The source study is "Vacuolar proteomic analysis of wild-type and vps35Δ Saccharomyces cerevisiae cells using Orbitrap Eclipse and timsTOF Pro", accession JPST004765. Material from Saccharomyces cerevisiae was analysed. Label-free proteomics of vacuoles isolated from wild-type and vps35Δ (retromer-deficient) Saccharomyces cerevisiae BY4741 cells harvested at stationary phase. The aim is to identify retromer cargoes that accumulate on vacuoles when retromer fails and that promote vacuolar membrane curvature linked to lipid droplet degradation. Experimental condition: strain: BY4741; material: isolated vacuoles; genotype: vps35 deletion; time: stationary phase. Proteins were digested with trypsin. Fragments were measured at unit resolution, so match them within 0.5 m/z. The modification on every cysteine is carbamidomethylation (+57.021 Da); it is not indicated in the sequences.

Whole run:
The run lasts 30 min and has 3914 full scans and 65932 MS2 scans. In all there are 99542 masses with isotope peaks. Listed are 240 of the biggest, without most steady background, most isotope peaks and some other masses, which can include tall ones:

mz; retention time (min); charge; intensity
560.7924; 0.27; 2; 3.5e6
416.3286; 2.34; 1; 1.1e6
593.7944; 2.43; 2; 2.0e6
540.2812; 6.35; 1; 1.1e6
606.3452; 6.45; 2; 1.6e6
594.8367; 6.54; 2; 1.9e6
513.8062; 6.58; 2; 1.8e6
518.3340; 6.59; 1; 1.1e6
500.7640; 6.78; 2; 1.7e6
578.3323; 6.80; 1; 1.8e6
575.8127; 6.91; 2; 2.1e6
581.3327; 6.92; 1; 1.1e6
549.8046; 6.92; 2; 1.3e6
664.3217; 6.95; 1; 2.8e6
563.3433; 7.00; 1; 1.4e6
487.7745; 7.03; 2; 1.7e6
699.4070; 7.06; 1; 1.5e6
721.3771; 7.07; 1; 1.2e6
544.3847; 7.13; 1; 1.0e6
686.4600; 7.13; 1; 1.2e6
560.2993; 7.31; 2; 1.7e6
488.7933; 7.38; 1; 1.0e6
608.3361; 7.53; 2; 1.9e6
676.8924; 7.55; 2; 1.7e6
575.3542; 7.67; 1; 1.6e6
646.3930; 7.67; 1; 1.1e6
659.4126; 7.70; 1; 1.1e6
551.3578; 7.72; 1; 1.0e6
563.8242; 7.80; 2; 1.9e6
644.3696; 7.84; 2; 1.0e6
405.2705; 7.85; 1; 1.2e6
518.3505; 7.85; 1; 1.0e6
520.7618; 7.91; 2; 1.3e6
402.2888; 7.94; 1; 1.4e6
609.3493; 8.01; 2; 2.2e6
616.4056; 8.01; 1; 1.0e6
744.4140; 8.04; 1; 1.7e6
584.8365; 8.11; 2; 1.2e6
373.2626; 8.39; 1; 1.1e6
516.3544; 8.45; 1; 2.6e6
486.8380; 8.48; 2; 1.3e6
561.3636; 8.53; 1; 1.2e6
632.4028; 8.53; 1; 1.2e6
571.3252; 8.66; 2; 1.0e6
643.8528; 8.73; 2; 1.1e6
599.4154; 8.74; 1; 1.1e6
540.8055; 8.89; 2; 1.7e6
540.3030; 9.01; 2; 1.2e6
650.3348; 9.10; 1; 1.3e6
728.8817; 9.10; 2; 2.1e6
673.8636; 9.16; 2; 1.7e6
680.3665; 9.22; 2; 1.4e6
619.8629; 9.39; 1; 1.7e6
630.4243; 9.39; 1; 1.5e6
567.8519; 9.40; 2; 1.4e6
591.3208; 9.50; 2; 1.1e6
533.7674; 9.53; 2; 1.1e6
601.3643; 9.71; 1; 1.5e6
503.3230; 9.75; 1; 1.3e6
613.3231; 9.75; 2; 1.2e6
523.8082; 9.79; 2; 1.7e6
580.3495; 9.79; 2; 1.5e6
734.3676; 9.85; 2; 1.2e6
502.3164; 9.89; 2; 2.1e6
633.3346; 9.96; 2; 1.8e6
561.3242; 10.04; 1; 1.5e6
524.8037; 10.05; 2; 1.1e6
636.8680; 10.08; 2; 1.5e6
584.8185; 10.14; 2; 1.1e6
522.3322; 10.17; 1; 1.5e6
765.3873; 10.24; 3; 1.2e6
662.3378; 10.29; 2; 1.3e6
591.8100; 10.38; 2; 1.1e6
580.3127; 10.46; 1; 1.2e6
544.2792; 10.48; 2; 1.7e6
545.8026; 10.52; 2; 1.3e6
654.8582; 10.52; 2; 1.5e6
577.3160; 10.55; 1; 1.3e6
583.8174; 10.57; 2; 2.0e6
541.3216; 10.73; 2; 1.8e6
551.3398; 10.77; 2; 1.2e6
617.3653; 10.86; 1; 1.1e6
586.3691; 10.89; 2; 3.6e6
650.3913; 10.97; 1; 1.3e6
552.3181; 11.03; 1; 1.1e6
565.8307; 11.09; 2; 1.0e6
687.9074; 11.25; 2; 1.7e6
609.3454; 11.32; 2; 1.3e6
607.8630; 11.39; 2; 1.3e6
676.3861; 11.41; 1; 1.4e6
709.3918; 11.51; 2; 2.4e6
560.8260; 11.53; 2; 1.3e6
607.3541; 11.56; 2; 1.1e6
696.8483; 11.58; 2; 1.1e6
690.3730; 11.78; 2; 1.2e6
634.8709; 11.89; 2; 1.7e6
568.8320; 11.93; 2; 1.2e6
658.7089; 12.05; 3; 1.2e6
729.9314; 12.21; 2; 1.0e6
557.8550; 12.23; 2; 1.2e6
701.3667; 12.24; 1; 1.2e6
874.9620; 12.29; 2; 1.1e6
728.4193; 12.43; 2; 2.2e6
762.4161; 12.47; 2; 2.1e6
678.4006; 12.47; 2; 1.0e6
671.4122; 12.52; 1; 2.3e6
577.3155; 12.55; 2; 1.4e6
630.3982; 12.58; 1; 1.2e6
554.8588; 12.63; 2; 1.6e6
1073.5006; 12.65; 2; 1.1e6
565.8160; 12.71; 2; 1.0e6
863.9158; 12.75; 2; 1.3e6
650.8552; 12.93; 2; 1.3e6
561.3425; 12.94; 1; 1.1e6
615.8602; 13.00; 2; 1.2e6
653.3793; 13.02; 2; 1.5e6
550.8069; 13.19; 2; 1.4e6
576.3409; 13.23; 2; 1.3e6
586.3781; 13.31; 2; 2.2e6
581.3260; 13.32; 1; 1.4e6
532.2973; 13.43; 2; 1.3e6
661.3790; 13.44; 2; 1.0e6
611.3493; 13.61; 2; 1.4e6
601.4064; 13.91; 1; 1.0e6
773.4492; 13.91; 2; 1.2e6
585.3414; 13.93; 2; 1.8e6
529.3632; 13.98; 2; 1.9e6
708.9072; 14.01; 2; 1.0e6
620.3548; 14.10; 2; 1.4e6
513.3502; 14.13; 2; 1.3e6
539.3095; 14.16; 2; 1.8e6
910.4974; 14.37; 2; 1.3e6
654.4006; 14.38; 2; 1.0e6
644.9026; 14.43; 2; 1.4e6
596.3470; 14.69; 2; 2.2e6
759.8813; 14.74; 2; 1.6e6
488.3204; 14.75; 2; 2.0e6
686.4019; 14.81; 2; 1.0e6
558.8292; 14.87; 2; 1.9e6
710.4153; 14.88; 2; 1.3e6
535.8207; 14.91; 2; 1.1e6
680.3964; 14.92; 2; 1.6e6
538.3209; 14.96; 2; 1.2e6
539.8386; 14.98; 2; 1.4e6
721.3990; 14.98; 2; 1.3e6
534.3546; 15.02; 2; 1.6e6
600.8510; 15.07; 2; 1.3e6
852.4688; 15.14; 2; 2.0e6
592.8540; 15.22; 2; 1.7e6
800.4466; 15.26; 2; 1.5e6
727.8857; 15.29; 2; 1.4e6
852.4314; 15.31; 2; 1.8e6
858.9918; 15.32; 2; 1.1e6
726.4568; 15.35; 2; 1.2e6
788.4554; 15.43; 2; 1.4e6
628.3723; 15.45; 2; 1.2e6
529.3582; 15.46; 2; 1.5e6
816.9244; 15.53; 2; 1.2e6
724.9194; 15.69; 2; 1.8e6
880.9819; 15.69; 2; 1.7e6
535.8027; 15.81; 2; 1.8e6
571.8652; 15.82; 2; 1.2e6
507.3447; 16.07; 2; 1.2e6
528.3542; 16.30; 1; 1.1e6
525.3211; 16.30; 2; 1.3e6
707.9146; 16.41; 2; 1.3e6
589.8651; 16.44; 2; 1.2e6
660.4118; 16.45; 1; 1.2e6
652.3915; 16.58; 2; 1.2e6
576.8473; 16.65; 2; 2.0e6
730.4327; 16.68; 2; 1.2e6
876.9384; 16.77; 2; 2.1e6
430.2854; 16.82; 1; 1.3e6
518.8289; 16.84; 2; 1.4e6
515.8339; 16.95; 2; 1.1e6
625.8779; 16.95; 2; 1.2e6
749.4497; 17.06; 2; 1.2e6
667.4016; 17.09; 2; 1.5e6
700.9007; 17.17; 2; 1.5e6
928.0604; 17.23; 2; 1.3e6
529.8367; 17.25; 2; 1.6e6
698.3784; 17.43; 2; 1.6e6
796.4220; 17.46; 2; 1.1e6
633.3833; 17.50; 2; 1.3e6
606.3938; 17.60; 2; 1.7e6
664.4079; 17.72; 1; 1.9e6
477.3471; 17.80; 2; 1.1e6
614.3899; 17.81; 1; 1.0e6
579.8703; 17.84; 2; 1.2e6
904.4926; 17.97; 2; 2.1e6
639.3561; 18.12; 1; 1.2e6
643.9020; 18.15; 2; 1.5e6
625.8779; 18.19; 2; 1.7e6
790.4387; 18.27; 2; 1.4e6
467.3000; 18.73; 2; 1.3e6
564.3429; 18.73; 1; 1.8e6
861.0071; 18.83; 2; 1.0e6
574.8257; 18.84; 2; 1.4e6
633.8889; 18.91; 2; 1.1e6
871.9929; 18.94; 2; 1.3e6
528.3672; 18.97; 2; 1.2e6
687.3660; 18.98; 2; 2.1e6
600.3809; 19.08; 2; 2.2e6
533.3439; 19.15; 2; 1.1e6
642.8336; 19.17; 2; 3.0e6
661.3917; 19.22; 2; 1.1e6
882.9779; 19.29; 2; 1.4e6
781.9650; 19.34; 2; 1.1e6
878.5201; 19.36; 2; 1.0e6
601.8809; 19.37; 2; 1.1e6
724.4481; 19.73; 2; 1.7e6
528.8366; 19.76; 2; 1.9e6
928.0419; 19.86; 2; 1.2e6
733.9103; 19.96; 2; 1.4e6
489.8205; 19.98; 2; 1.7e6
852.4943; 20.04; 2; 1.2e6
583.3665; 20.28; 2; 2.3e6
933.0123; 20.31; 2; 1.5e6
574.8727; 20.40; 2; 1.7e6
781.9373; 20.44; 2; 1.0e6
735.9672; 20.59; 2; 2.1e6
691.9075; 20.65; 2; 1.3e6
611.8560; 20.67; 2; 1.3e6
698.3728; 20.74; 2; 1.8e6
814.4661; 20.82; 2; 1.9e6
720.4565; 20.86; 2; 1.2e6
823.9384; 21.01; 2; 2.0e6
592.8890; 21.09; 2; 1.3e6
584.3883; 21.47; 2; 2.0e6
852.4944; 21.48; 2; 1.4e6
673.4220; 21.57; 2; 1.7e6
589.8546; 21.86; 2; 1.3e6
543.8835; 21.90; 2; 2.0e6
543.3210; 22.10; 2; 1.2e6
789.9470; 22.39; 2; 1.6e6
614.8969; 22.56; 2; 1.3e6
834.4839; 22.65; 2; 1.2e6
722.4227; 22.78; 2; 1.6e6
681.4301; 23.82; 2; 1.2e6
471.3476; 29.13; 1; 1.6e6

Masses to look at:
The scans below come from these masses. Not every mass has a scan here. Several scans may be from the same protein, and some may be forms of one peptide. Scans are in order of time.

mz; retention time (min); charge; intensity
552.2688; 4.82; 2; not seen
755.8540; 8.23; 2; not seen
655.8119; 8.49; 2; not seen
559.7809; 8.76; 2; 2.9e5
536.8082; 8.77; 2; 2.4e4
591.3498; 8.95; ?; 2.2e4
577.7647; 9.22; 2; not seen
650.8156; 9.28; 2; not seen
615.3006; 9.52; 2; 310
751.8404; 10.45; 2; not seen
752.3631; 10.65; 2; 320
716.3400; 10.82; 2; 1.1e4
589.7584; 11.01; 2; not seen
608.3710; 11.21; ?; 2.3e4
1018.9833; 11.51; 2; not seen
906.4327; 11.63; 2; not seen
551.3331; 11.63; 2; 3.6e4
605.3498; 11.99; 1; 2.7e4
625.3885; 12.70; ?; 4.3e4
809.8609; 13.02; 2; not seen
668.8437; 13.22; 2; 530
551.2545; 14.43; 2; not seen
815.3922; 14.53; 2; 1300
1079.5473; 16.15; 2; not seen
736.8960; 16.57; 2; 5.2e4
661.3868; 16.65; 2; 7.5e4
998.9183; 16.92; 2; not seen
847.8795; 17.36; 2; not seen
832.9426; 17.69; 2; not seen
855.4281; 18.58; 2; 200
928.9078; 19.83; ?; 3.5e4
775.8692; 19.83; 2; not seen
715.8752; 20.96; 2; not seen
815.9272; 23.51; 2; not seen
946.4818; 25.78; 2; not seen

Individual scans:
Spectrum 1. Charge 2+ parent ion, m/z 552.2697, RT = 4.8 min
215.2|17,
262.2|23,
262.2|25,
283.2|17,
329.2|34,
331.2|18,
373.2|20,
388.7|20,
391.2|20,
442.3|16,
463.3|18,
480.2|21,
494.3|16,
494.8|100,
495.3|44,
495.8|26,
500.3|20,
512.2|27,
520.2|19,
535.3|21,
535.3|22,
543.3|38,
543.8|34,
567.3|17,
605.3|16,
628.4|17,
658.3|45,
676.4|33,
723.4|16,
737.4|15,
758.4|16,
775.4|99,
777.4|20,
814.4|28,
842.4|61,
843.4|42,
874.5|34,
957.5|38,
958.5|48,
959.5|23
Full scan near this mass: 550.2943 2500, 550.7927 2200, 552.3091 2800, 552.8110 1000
Marked peaks:
494.8 y8^2+
775.4 y6
842.4 b7
843.4 b7 13C
957.5 b8
543.3 parent-H2O^2+
874.5 y7
329.2 b3
676.4 y5
814.4 a7
262.2 y2
373.2 y3-H2O
391.2 y3
520.2 y4
567.3 b5-NH3
758.4 y6-NH3
Interpretation: DNVVREEDK
Estimated probability: 99%

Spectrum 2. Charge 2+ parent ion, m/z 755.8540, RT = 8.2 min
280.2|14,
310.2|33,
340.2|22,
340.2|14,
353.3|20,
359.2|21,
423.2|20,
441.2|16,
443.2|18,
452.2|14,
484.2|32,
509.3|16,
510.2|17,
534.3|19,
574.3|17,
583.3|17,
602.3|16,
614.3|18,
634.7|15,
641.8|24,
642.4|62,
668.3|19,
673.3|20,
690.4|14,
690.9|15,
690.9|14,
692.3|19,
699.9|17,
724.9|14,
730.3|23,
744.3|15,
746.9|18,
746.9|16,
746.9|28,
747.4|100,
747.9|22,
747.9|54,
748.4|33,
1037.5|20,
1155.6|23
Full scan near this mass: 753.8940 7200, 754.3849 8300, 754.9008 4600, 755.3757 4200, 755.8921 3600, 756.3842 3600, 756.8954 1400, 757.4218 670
Marked peaks:
310.2 y2
746.9 parent-H2O^2+
641.8 y10^2+
340.2 b3-NH3
423.2 y3
534.3 y4-NH3
441.2 b4-NH3
Interpretation: NNKTDEEEQLYK
Estimated probability: 35%

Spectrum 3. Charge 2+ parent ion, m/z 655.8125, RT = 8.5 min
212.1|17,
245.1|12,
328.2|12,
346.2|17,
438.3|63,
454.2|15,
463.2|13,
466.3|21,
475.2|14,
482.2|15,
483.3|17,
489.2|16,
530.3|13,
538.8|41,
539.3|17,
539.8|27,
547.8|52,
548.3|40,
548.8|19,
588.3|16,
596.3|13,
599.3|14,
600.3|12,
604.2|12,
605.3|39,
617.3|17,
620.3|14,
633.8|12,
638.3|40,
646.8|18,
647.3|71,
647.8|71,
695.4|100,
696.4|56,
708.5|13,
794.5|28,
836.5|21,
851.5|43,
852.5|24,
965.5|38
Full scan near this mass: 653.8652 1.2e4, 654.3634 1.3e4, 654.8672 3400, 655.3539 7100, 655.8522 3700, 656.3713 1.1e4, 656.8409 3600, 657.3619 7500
Marked peaks:
547.8 y8^2+
605.3 y9^2+
965.5 y7
836.5 y6
466.3 y3
646.8 parent-H2O^2+
346.2 b3
483.3 y7^2+
475.2 b4
604.2 b5
328.2 b3-H2O
Interpretation: TDEEEQLYKR
Estimated probability: 99%

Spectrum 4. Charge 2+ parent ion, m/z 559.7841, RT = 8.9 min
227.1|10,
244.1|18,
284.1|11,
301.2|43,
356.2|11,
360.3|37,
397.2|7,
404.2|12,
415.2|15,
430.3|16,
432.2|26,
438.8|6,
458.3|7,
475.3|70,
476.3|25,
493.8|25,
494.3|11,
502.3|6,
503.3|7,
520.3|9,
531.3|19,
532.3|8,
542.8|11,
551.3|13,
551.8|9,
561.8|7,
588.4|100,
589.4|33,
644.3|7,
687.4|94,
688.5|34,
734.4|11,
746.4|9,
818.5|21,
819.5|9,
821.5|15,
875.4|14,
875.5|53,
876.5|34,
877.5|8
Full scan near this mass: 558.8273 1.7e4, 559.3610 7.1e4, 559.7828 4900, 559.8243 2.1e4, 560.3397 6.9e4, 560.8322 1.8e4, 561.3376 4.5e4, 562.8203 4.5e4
Marked peaks:
588.4 y5
687.4 y6
475.3 y4
875.5 y8
301.2 b3
360.3 y3
876.5 y8 13C
688.5 y6 13C
589.4 y5 13C
432.2 b4
476.3 y4 13C
818.5 y7
531.3 b5
244.1 b2
415.2 b4-NH3
404.2 a4
284.1 b3-NH3
227.1 b2-NH3
819.5 y7 13C
532.3 b5 13C
458.3 y4-NH3
503.3 a5
644.3 b6
502.3 y9^2+
Interpretation: DQGMVIN[+0.9840]GKR
Estimated probability: 98%

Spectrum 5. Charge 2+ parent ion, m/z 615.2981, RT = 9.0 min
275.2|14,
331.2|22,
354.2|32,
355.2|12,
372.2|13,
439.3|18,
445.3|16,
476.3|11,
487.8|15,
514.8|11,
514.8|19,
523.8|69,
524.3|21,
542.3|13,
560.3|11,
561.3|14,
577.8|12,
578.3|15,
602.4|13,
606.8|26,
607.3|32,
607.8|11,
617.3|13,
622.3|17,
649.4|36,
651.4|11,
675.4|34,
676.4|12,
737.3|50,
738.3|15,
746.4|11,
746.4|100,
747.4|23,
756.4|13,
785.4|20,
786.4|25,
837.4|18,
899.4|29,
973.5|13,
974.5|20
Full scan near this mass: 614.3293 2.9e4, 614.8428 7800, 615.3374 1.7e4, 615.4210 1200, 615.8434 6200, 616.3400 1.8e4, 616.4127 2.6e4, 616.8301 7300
Marked peaks:
649.4 y6
899.4 b8
786.4 y7
331.2 y3
785.4 b7
514.8 y9^2+
445.3 y4
542.3 b10^2+
Interpretation: SNLEHGFNPSK
Estimated probability: 99%

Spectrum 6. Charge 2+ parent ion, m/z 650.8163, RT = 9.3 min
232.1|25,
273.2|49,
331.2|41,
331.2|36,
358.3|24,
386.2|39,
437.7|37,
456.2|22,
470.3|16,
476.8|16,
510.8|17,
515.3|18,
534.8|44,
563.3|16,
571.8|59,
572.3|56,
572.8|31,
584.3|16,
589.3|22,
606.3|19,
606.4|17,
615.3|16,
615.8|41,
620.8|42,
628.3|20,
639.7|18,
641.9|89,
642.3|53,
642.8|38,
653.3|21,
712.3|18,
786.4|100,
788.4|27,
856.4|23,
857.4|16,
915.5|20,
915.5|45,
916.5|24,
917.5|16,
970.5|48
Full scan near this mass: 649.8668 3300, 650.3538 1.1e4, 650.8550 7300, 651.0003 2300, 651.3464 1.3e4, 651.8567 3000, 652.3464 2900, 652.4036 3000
Against scan 5, the neutral mass is about 71.04 Da heavier. The peaks in common include scan 5's y3 and y7. Moved by the same mass: that scan's b7 to 856.4 (b8 here), b8 to 970.5 (b9 here).
Marked peaks:
786.4 y7
641.9 parent-H2O^2+
571.8 y10^2+
273.2 b3
970.5 b9
915.5 y8
331.2 y3
386.2 b4
916.5 y8 13C
358.3 a4
856.4 b8
606.3 y11-H2O^2+
515.3 b5
615.3 y11^2+
857.4 b8 13C
Interpretation: ASNLEHGFNPSK
Estimated probability: 99%

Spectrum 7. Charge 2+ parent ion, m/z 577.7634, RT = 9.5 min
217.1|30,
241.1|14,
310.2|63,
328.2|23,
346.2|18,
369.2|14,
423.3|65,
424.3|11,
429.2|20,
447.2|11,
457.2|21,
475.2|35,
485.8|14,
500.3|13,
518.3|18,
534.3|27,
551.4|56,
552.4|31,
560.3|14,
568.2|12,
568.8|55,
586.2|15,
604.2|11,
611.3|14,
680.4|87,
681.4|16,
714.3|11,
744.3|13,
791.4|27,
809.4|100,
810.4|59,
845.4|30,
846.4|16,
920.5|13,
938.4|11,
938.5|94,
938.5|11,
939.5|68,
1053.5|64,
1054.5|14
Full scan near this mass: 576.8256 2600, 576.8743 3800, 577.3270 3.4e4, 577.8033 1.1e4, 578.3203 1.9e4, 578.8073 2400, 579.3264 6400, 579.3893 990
Relative to scan 3, the neutral mass is about 156.10 Da lighter. Shared peaks include that scan's b3, b4 and b5. Moved by the same mass: scan 3's y3 to 310.2 (y2 here), y6 to 680.4 (y5 here), y7 to 809.4 (y6 here).
Marked peaks:
809.4 y6
938.5 y7
680.4 y5
423.3 y3
1053.5 y8
310.2 y2
810.4 y6 13C
551.4 y4
568.8 parent-H2O^2+
475.2 b4
217.1 b2
845.4 b7
791.4 y6-H2O
534.3 y4-NH3
328.2 b3-H2O
457.2 b4-H2O
518.3 y8-H2O^2+
346.2 b3
846.4 b7 13C
681.4 y5 13C
586.2 b5-H2O
1054.5 y8 13C
920.5 y7-H2O
447.2 a4
714.3 b6-H2O
604.2 b5
424.3 y3 13C
Interpretation: TDEEEQLYK
Estimated probability: 99%

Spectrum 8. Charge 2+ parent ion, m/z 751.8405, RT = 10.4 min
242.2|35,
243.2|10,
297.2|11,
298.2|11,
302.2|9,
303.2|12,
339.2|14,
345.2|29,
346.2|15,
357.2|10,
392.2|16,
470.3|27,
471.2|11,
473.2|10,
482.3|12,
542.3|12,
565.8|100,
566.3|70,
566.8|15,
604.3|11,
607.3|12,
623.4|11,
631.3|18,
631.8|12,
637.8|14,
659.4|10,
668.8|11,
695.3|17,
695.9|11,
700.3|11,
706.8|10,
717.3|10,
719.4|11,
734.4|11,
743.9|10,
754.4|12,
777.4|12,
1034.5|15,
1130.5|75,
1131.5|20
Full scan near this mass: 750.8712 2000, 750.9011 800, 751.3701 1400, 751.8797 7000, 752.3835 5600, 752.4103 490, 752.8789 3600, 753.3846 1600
Marked peaks:
565.8 y12^2+
1130.5 y12
242.2 b3
345.2 a4
470.3 b5
1131.5 y12 13C
631.3 y13^2+
695.3 y15^2+
719.4 y7
471.2 b5 13C
604.3 y6
Interpretation: IAGMPAEGGDGEAAEK
Estimated probability: 90%

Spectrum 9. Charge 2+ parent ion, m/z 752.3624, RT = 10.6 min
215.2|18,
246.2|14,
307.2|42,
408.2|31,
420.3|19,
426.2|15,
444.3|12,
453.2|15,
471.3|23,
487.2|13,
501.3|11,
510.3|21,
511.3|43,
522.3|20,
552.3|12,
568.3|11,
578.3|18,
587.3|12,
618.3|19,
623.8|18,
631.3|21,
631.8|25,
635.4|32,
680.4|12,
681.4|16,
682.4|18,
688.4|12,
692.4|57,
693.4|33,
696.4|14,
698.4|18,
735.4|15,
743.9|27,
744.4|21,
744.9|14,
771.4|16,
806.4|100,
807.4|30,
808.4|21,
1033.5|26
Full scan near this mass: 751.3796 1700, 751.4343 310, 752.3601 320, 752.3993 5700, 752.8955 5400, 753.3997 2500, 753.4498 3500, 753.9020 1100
Marked peaks:
806.4 y8
692.4 y7
511.3 b5-NH3
307.2 y2
693.4 y7 13C
635.4 y6
807.4 y8 13C
1033.5 y11
471.3 b4
631.3 y13^2+
510.3 b5-H2O
420.3 y3
618.3 y6-NH3
578.3 y5
698.4 b7
215.2 a2
681.4 b7-NH3
453.2 b4-H2O
680.4 b7-H2O
568.3 b6-NH3
Interpretation: ELNNGGINGGGTLCK
Estimated probability: 99%

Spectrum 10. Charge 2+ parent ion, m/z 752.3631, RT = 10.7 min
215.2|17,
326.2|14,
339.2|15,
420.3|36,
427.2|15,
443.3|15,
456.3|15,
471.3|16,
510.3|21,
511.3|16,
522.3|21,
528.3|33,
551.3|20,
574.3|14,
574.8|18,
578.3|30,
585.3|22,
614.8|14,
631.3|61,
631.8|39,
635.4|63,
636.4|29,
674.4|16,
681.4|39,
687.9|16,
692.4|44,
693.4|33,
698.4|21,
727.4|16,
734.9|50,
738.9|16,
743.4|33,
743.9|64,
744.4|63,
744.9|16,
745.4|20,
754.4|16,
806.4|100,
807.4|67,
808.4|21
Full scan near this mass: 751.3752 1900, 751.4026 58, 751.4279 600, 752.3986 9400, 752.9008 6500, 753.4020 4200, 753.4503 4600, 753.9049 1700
The same precursor as scan 9 and at about the same time. The peaks in common include that scan's b4, b7, y3, y5, y6, y7, y8 and y13^2+.
Marked peaks:
806.4 y8
807.4 y8 13C
635.4 y6
631.3 y13^2+
692.4 y7
681.4 b7-NH3
420.3 y3
743.4 parent-H2O^2+
528.3 b5
578.3 y5
636.4 y6 13C
585.3 b6
698.4 b7
510.3 b5-H2O
215.2 a2
687.9 y14^2+
674.4 y7-H2O
471.3 b4
339.2 b3-H2O
443.3 a4
574.3 y12^2+
Interpretation: ELNNGGINGGGTLCK
Estimated probability: 99%

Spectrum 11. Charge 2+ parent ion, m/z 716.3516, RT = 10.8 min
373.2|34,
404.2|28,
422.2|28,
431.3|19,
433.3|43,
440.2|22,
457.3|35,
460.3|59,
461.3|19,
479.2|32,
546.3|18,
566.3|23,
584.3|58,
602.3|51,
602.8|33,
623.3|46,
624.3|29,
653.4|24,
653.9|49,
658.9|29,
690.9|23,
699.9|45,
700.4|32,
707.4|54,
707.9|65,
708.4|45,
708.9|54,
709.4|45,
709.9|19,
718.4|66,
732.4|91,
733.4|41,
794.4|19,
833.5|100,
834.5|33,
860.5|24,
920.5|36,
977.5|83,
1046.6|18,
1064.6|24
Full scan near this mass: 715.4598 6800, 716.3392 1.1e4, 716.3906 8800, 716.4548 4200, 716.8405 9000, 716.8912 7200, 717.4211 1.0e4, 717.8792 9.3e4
Marked peaks:
732.4 y7
707.4 parent-H2O^2+
602.3 y11^2+
433.3 y4
733.4 y7 13C
457.3 b4
700.4 b6
658.9 y12^2+
860.5 y8
440.2 b4-NH3
Interpretation: DLLDDKPSDGTQK
Estimated probability: 99%

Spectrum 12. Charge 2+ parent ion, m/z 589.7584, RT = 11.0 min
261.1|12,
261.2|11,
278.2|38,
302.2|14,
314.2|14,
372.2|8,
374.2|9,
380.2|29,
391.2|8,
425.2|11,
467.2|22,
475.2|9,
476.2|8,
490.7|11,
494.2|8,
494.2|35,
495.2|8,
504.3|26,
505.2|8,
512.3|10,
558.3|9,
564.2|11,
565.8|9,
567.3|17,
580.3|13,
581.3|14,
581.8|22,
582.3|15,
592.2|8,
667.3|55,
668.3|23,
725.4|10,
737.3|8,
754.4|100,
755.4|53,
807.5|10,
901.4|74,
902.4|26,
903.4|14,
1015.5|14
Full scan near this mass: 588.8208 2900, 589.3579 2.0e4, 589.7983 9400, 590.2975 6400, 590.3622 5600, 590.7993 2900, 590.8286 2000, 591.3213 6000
Marked peaks:
754.4 y6
901.4 y7
667.3 y5
755.4 y6 13C
278.2 b2
494.2 b4-H2O
504.3 y4
902.4 y7 13C
668.3 y5 13C
1015.5 y8
261.2 y2
425.2 b3
512.3 b4
372.2 y3-H2O
737.3 y6-NH3
505.2 y4 13C
Interpretation: YNFSYNENK
Estimated probability: 99%

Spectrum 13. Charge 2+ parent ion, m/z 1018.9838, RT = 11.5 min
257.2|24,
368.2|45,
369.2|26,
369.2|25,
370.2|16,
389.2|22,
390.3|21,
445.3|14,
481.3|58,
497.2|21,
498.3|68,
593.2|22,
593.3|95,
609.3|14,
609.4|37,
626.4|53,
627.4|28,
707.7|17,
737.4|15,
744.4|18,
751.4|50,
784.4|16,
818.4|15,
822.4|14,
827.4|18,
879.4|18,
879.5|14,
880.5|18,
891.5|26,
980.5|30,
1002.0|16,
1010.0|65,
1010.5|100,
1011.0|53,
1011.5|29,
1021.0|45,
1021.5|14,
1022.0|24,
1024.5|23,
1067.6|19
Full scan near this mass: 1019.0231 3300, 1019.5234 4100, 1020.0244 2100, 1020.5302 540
Marked peaks:
593.3 y5
498.3 b4
1010.0 parent-H2O^2+
481.3 b4-NH3
626.4 b5
751.4 y7
368.2 b3-NH3
609.4 b5-NH3
980.5 y10
627.4 b5 13C
257.2 b2
389.2 y3
1067.6 y11
879.4 y9
737.4 b6-NH3
822.4 y8
Interpretation: QQQLQQESSTGAGTGFVDR
Estimated probability: 99%

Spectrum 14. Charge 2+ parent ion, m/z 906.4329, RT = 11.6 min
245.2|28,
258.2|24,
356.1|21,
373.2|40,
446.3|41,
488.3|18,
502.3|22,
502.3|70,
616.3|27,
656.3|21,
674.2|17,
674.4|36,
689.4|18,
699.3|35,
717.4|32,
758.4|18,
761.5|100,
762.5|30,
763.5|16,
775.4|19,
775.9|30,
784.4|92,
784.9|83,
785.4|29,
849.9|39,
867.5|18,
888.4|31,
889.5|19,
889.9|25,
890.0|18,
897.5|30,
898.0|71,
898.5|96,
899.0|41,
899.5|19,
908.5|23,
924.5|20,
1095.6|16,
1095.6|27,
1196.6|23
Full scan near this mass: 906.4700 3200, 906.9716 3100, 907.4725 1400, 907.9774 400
Marked peaks:
761.5 y7
784.4 y14^2+
502.3 b4
446.3 y4
373.2 b3
849.9 y15^2+
674.4 y6
699.3 b6-H2O
717.4 b6
888.4 b8
897.5 parent-H2O^2+
762.5 y7 13C
245.2 b2
1095.6 y10
616.3 b5
1196.6 y11
356.1 b3-NH3
924.5 y8
775.4 y14-H2O^2+
889.5 b8 13C
689.4 a6
Interpretation: IMQENTGNYSNNSVIK
Estimated probability: 99%

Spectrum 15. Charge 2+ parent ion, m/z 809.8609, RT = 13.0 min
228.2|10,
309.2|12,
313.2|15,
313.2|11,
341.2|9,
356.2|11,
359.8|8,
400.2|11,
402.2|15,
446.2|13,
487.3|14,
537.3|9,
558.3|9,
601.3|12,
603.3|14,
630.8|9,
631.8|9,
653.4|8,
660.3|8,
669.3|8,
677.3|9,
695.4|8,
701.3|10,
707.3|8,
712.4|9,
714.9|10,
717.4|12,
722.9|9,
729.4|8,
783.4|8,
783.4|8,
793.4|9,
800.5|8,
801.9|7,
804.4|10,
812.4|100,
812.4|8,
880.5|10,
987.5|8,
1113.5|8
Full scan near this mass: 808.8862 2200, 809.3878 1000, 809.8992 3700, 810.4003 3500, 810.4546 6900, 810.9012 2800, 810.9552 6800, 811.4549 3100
Marked peaks:
446.2 b5
601.3 y4
630.8 y10^2+
341.2 b4-H2O
712.4 y5-NH3
729.4 y5
Interpretation: GDSVSTSQQQFFCK
Estimated probability: 90%

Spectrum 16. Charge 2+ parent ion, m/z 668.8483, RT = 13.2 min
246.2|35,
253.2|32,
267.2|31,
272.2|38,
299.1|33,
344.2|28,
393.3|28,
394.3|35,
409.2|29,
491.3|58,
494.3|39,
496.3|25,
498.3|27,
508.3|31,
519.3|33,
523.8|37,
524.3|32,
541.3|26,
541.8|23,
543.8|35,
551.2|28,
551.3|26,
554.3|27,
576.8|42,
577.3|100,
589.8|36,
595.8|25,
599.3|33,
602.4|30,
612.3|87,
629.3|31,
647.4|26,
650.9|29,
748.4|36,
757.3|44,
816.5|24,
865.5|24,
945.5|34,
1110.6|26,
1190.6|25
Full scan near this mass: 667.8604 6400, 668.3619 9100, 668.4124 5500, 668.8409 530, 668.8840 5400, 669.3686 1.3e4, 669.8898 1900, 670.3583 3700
Marked peaks:
612.3 y11^2+
576.8 y10^2+
494.3 y4
551.2 y5
393.3 b4
541.3 y9^2+
595.8 b11^2+
1190.6 b11
Interpretation: IAAHEYTGSFLK
Estimated probability: 99%

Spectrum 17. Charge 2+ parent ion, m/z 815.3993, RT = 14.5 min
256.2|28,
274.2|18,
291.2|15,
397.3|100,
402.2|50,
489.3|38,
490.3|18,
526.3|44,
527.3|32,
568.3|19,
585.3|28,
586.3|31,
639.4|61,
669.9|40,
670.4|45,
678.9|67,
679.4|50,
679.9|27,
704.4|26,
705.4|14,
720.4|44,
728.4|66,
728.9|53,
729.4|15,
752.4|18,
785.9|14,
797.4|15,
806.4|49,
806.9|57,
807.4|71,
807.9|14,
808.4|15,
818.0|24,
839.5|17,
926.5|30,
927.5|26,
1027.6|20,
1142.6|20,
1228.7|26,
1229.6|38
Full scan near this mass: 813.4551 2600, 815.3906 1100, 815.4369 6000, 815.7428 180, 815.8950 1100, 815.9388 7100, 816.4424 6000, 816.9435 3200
Marked peaks:
397.3 y3
678.9 y12^2+
728.4 y13^2+
639.4 y5
402.2 b4
806.4 parent-H2O^2+
526.3 y4
489.3 b5
586.3 b6-NH3
926.5 y8
256.2 b3-H2O
585.3 b6-H2O
1228.7 y11
704.4 b7
1027.6 y9
274.2 b3
752.4 y6
839.5 y7
705.4 b7 13C
Interpretation: SSVQSNTSSILESYK
Estimated probability: 99%

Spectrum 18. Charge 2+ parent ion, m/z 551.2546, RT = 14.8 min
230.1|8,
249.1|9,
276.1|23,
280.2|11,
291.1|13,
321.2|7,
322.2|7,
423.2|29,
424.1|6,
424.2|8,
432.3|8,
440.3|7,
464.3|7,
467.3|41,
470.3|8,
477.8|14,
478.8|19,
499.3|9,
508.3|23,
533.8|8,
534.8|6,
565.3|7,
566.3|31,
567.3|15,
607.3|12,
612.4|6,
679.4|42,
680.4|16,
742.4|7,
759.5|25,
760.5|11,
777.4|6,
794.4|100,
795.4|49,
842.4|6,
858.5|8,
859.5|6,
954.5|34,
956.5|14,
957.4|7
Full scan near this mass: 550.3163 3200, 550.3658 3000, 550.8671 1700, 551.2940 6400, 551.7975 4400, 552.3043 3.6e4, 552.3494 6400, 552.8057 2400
Marked peaks:
794.4 y6
795.4 y6 13C
679.4 y5
467.3 y3
954.5 y7
566.3 y4
423.2 b3
508.3 a4
680.4 y5 13C
567.3 y4 13C
477.8 y7^2+
291.1 b2-NH3
607.3 a5
280.2 a2
321.2 y2-NH3
424.1 b3 13C
777.4 y6-NH3
Interpretation: FCDLVEYR
Estimated probability: 99%

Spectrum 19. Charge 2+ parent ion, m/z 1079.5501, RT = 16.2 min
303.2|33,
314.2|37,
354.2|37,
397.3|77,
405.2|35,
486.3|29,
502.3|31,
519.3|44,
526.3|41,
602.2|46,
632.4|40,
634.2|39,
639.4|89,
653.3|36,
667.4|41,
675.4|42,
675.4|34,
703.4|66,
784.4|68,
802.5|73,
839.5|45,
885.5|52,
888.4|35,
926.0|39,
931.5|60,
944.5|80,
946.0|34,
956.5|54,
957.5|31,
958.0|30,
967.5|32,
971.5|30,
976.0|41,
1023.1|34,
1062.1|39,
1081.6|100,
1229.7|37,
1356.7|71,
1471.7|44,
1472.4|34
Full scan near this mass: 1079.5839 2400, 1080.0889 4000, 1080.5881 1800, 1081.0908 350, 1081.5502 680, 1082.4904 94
Compared with scan 17, the neutral mass is about 528.30 Da heavier. Shared peaks include scan 17's y3, y4, y5 and y7. Shifted by that mass: scan 17's b3 to 802.5 (b8 here).
Marked peaks:
639.4 y5
397.3 y3
802.5 b8
1356.7 y12
784.4 b8-H2O
703.4 b7
839.5 y7
675.4 a7
526.3 y4
314.2 b3
1023.1 y19^2+
Interpretation: IISSQSSVQSNTSSILESYK
Estimated probability: 90%

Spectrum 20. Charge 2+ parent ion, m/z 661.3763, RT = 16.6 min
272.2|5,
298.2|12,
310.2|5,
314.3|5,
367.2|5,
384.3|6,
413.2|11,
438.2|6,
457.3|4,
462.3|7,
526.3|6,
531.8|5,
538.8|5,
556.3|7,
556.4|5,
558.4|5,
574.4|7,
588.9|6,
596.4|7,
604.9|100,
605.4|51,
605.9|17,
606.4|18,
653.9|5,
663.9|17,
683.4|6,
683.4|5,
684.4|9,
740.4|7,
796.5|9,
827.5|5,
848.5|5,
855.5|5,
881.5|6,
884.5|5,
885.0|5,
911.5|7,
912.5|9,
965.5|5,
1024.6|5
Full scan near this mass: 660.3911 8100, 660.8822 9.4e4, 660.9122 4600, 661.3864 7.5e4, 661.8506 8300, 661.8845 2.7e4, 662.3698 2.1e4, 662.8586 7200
Marked peaks:
604.9 y11^2+
298.2 b3
796.5 y7
596.4 y5
556.3 y10^2+
683.4 y6
526.3 b5
1024.6 y9
Interpretation: IPSLDLSNVHVK
Estimated probability: 99%

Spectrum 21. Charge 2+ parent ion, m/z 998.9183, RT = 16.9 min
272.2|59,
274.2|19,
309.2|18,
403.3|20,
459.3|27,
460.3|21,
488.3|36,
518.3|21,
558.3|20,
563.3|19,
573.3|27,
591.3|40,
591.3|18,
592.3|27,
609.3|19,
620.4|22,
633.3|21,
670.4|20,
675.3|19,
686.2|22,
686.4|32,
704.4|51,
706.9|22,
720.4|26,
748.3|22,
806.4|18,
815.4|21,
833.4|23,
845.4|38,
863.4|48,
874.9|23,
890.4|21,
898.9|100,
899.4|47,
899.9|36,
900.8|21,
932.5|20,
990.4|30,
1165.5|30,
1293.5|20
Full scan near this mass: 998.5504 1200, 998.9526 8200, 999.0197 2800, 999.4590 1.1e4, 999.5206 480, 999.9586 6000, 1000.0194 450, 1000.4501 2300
Marked peaks:
898.9 y15^2+
704.4 b6
863.4 y7
591.3 b5
686.4 b6-H2O
573.3 b5-H2O
833.4 b7
748.3 y6
518.3 y4
815.4 b7-H2O
633.3 y5
403.3 y3
1293.5 y11
563.3 a5
274.2 y2
Interpretation: TVFNELEDDADDDDEVR
Estimated probability: 99%

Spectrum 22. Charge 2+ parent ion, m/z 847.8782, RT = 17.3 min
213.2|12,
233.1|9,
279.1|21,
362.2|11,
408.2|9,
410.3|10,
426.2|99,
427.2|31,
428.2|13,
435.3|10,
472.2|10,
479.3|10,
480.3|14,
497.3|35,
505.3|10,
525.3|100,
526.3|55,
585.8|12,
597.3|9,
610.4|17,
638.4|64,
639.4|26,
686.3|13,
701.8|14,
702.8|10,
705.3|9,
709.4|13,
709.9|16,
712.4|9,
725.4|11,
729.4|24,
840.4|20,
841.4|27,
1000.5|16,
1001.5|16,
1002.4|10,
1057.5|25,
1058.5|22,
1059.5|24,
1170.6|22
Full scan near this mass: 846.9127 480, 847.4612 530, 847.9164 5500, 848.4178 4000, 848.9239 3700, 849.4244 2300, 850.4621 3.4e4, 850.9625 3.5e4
Marked peaks:
525.3 b4
426.2 b3
638.4 b5
497.3 a4
427.2 b3 13C
639.4 b5 13C
1057.5 y10
1170.6 y11
279.1 b2
840.4 y8
610.4 a5
1000.5 y9
585.8 y11^2+
725.4 y7
408.2 b3-H2O
597.3 y5
Interpretation: YDFVIGCDGAYSATR
Estimated probability: 99%

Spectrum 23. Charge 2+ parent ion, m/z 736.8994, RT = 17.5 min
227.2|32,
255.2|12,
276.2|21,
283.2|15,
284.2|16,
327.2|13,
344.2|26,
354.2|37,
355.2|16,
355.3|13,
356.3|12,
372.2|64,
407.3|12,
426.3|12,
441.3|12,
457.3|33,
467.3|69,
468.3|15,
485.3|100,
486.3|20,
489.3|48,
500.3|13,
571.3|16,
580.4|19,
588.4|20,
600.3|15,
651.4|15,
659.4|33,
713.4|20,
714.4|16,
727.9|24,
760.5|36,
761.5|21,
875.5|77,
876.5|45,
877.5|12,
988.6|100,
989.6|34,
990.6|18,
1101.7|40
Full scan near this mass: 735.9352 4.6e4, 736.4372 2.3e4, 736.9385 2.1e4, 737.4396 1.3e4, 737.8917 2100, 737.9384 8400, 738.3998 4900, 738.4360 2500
Marked peaks:
485.3 b6
988.6 y9
875.5 y8
467.3 b6-H2O
372.2 b5
489.3 y4
876.5 y8 13C
1101.7 y10
354.2 b5-H2O
760.5 y7
989.6 y9 13C
659.4 y6
457.3 a6
344.2 a5
727.9 parent-H2O^2+
761.5 y7 13C
276.2 y2
713.4 b8
486.3 b6 13C
588.4 y5
580.4 b7-H2O
571.3 y5-NH3
284.2 b4-NH3
468.3 b6-H2O 13C
283.2 b4-H2O
Interpretation: TAAGALLDTAVNVEK
Estimated probability: 99%

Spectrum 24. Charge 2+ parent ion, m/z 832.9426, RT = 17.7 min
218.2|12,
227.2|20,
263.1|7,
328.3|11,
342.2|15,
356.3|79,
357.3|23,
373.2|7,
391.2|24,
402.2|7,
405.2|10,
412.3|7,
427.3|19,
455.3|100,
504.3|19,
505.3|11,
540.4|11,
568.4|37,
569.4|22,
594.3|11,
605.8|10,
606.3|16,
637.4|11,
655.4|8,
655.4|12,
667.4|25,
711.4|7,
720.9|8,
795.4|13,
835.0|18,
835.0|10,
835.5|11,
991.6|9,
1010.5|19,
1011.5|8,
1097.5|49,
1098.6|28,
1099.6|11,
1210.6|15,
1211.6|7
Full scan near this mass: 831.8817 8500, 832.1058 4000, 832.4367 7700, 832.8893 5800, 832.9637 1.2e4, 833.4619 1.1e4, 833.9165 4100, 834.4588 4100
Marked peaks:
455.3 b4
356.3 b3
1097.5 y9
568.4 b5
1098.6 y9 13C
667.4 y5
391.2 y3
357.3 b3 13C
227.2 b2
504.3 y4
1010.5 y8
427.3 a4
1210.6 y10
795.4 y6
655.4 b6
540.4 a5
328.3 a3
637.4 b6-H2O
605.8 y10^2+
1011.5 y8 13C
1211.6 y10 13C
373.2 y3-H2O
Interpretation: LLEVISSQQYIEDK
Estimated probability: 99%

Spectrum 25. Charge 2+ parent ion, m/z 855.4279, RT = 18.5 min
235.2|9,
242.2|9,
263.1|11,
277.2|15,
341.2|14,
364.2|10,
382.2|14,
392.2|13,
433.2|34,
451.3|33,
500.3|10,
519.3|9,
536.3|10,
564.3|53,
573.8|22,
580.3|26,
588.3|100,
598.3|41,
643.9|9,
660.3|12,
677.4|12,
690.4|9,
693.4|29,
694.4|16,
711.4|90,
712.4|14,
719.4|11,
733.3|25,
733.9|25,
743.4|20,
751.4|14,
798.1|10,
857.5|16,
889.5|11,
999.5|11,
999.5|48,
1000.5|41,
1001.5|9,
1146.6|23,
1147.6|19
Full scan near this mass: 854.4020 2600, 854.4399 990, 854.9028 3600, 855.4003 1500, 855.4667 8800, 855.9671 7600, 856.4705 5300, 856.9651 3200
Marked peaks:
588.3 y5
711.4 b6
564.3 b5
999.5 y9
433.2 b4-H2O
451.3 b4
693.4 b6-H2O
1146.6 y10
573.8 y10^2+
1147.6 y10 13C
694.4 b6-H2O 13C
712.4 b6 13C
536.3 a5
500.3 y9^2+
Interpretation: ISSYLFPNSIPNSDR
Estimated probability: 90%

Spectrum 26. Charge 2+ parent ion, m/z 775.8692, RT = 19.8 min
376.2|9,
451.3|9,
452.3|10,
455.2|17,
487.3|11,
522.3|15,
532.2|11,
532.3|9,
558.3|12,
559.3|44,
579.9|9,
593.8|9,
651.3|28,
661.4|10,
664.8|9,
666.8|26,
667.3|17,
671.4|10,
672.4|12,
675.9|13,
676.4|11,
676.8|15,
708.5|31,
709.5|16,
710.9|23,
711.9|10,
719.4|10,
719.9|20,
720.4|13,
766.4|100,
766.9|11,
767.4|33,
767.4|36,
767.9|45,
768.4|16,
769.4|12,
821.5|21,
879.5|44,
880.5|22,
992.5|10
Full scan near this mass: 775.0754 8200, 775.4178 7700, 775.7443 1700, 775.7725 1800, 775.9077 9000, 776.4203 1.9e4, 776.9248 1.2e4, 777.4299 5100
Marked peaks:
766.4 y6
879.5 y7
559.3 b5
651.3 y5
880.5 y7 13C
522.3 y4
675.9 y11^2+
672.4 b6
766.9 parent-H2O^2+
719.4 y12^2+
992.5 y8
451.3 y3
Interpretation: ISQDDLLDEAFER
Estimated probability: 99%

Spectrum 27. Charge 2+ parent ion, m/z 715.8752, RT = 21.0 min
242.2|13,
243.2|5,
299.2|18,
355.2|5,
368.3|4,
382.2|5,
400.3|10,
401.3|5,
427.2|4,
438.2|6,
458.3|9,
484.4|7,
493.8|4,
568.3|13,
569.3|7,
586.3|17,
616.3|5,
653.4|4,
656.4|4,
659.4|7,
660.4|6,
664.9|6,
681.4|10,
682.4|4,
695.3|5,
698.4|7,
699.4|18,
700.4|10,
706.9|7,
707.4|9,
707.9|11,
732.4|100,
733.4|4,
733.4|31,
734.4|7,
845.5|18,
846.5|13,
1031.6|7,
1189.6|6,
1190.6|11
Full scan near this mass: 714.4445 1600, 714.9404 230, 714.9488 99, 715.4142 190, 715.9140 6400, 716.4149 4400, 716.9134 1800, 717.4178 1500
Marked peaks:
732.4 y6
699.4 b6
845.5 y7
299.2 b3
586.3 b5
568.3 b5-H2O
242.2 b2
400.3 b4
681.4 b6-H2O
700.4 b6 13C
1031.6 y8
659.4 y11^2+
706.9 parent-H2O^2+
1189.6 y10
382.2 b4-H2O
733.4 y6 13C
Interpretation: IQGTWLPMEISR
Estimated probability: 99%

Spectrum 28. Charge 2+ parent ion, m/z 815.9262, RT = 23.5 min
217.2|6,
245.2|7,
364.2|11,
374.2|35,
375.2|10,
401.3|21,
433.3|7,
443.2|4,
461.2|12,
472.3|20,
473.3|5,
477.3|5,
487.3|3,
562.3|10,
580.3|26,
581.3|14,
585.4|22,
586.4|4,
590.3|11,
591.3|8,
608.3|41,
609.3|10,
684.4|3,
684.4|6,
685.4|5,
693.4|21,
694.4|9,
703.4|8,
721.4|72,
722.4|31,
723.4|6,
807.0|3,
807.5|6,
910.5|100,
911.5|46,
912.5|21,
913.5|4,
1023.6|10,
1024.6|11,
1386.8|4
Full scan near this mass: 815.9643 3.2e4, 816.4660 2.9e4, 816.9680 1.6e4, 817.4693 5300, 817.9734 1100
Marked peaks:
910.5 y8
721.4 b6
911.5 y8 13C
608.3 b5
374.2 b3
722.4 b6 13C
580.3 a5
585.4 y5
693.4 a6
401.3 y3
472.3 y4
461.2 b4
590.3 b5-H2O
1023.6 y9
609.3 b5 13C
375.2 b3 13C
703.4 b6-H2O
245.2 b2
433.3 a4
684.4 y6
217.2 a2
473.3 y4 13C
443.2 b4-H2O
1386.8 y12
586.4 y5 13C
807.0 parent-H2O^2+
Interpretation: PFESFLPEVIAPER
Estimated probability: 99%

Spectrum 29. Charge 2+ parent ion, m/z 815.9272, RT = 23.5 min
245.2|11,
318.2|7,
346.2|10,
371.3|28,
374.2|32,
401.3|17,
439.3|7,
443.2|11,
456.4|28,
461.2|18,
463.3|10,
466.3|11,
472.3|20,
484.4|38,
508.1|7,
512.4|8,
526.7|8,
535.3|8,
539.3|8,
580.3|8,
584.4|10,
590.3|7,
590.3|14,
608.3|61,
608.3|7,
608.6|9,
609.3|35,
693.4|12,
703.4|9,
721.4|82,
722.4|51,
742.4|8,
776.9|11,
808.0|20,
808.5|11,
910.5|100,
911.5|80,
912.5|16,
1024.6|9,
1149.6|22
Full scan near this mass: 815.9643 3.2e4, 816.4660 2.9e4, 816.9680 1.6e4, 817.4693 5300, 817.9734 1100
Same precursor as scan 28 and at about the same time. The peaks in common include that scan's b2, b3, b4, b5, b6, y3, y4 and y8.
Marked peaks:
910.5 y8
721.4 b6
608.3 b5
374.2 b3
472.3 y4
461.2 b4
401.3 y3
590.3 b5-H2O
693.4 a6
245.2 b2
443.2 b4-H2O
346.2 a3
703.4 b6-H2O
512.4 y9^2+
580.3 a5
Interpretation: PFESFLPEVIAPER
Estimated probability: 99%

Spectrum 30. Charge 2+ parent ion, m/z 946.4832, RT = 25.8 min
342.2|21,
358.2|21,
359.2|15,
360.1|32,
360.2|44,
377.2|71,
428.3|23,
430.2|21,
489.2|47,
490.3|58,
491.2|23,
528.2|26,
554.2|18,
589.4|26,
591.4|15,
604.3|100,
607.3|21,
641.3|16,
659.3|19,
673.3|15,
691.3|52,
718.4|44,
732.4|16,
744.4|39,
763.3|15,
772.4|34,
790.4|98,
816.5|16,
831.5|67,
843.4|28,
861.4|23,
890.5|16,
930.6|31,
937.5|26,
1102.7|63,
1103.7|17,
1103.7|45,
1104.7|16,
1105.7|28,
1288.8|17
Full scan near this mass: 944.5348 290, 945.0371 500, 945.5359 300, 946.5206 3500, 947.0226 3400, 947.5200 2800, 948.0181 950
Marked peaks:
604.3 b5
790.4 b7
377.2 y3
831.5 y7
1102.7 y10
490.3 y4
691.3 b6
489.2 b4
718.4 y6
360.2 b3
772.4 b7-H2O
930.6 y8
843.4 b8-H2O
589.4 y5
937.5 parent-H2O^2+
491.2 y4 13C
861.4 b8
342.2 b3-H2O
1103.7 y10 13C
1288.8 y12
673.3 b6-H2O
Interpretation: LMDEDSVATVIEVIETK
Estimated probability: 99%

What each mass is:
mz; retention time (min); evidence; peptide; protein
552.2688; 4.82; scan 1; DNVVREEDK; RFC1
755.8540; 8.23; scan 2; NNKTDEEEQLYK (only a guess); NUP85, if the peptide is right
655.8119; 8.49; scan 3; TDEEEQLYKR; NUP85
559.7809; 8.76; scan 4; DQGMVIN[+0.9840]GKR; SEC61
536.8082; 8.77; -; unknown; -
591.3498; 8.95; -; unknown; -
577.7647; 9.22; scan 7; TDEEEQLYK; NUP85
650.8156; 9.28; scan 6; ASNLEHGFNPSK; PIB2
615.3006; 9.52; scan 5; SNLEHGFNPSK; PIB2
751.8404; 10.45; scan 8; IAGMPAEGGDGEAAEK; RFC1
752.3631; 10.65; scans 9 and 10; ELNNGGINGGGTLCK; PIB2
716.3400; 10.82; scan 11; DLLDDKPSDGTQK; SLI1
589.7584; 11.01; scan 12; YNFSYNENK; SLI1
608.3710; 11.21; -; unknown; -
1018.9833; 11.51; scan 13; QQQLQQESSTGAGTGFVDR; PIB2
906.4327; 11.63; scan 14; IMQENTGNYSNNSVIK; LST4
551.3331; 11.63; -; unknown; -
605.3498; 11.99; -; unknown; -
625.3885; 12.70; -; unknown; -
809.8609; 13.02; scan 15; GDSVSTSQQQFFCK; XBP1
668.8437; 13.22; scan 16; IAAHEYTGSFLK; SLI1
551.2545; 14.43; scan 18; FCDLVEYR; SLI1
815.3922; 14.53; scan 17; SSVQSNTSSILESYK; PIB2
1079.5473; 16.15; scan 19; IISSQSSVQSNTSSILESYK; PIB2
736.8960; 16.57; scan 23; TAAGALLDTAVNVEK; LST4
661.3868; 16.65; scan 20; IPSLDLSNVHVK; RFC1
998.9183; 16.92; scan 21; TVFNELEDDADDDDEVR; PIB2
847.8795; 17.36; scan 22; YDFVIGCDGAYSATR; BNA4
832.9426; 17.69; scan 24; LLEVISSQQYIEDK; SLI1
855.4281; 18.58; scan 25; ISSYLFPNSIPNSDR; PIB2
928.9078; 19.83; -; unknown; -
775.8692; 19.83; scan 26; ISQDDLLDEAFER; LST4
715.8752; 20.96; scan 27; IQGTWLPMEISR; XBP1
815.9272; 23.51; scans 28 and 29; PFESFLPEVIAPER; SEC61
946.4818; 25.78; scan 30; LMDEDSVATVIEVIETK; NUP85

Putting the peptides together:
- Scans 1, 8 and 20: 3 peptides of Replication factor C subunit 1 (RFC1, P38630). These scans cover residues 113-124, 230-245 and 288-296 of its 861 residues.
- Scans 3, 7 and 30: 3 peptides of Nucleoporin NUP85 (NUP85, P46673). These scans cover residues 31-40 and 682-698 of its 744 residues. Scan 2 may belong here too.
- Scans 4, 28 and 29: 2 peptides of Protein transport protein SEC61 (SEC61, P32915). These scans cover residues 12-25 and 397-406 of its 480 residues.
- Scans 5, 6, 9, 10, 13, 17, 19, 21 and 25: 8 peptides of Glutamine sensor PIB2 (PIB2, P53191). These scans cover residues 89-107, 188-204, 365-376, 390-409, 412-426 and 503-517 of its 635 residues.
- Scans 11, 12, 16, 18 and 24: 5 peptides of N-acetyltransferase SLI1 (SLI1, P53304). These scans cover residues 77-84, 102-110, 224-236, 284-295 and 367-380 of its 468 residues.
- Scans 14, 23 and 26: 3 peptides of Protein LST4 (LST4, P34239). These scans cover residues 45-59, 244-259 and 617-629 of its 828 residues.
- Scans 15 and 27: 2 peptides of Transcriptional repressor XBP1 (XBP1, P40489). These scans cover residues 225-238 and 355-366 of its 647 residues.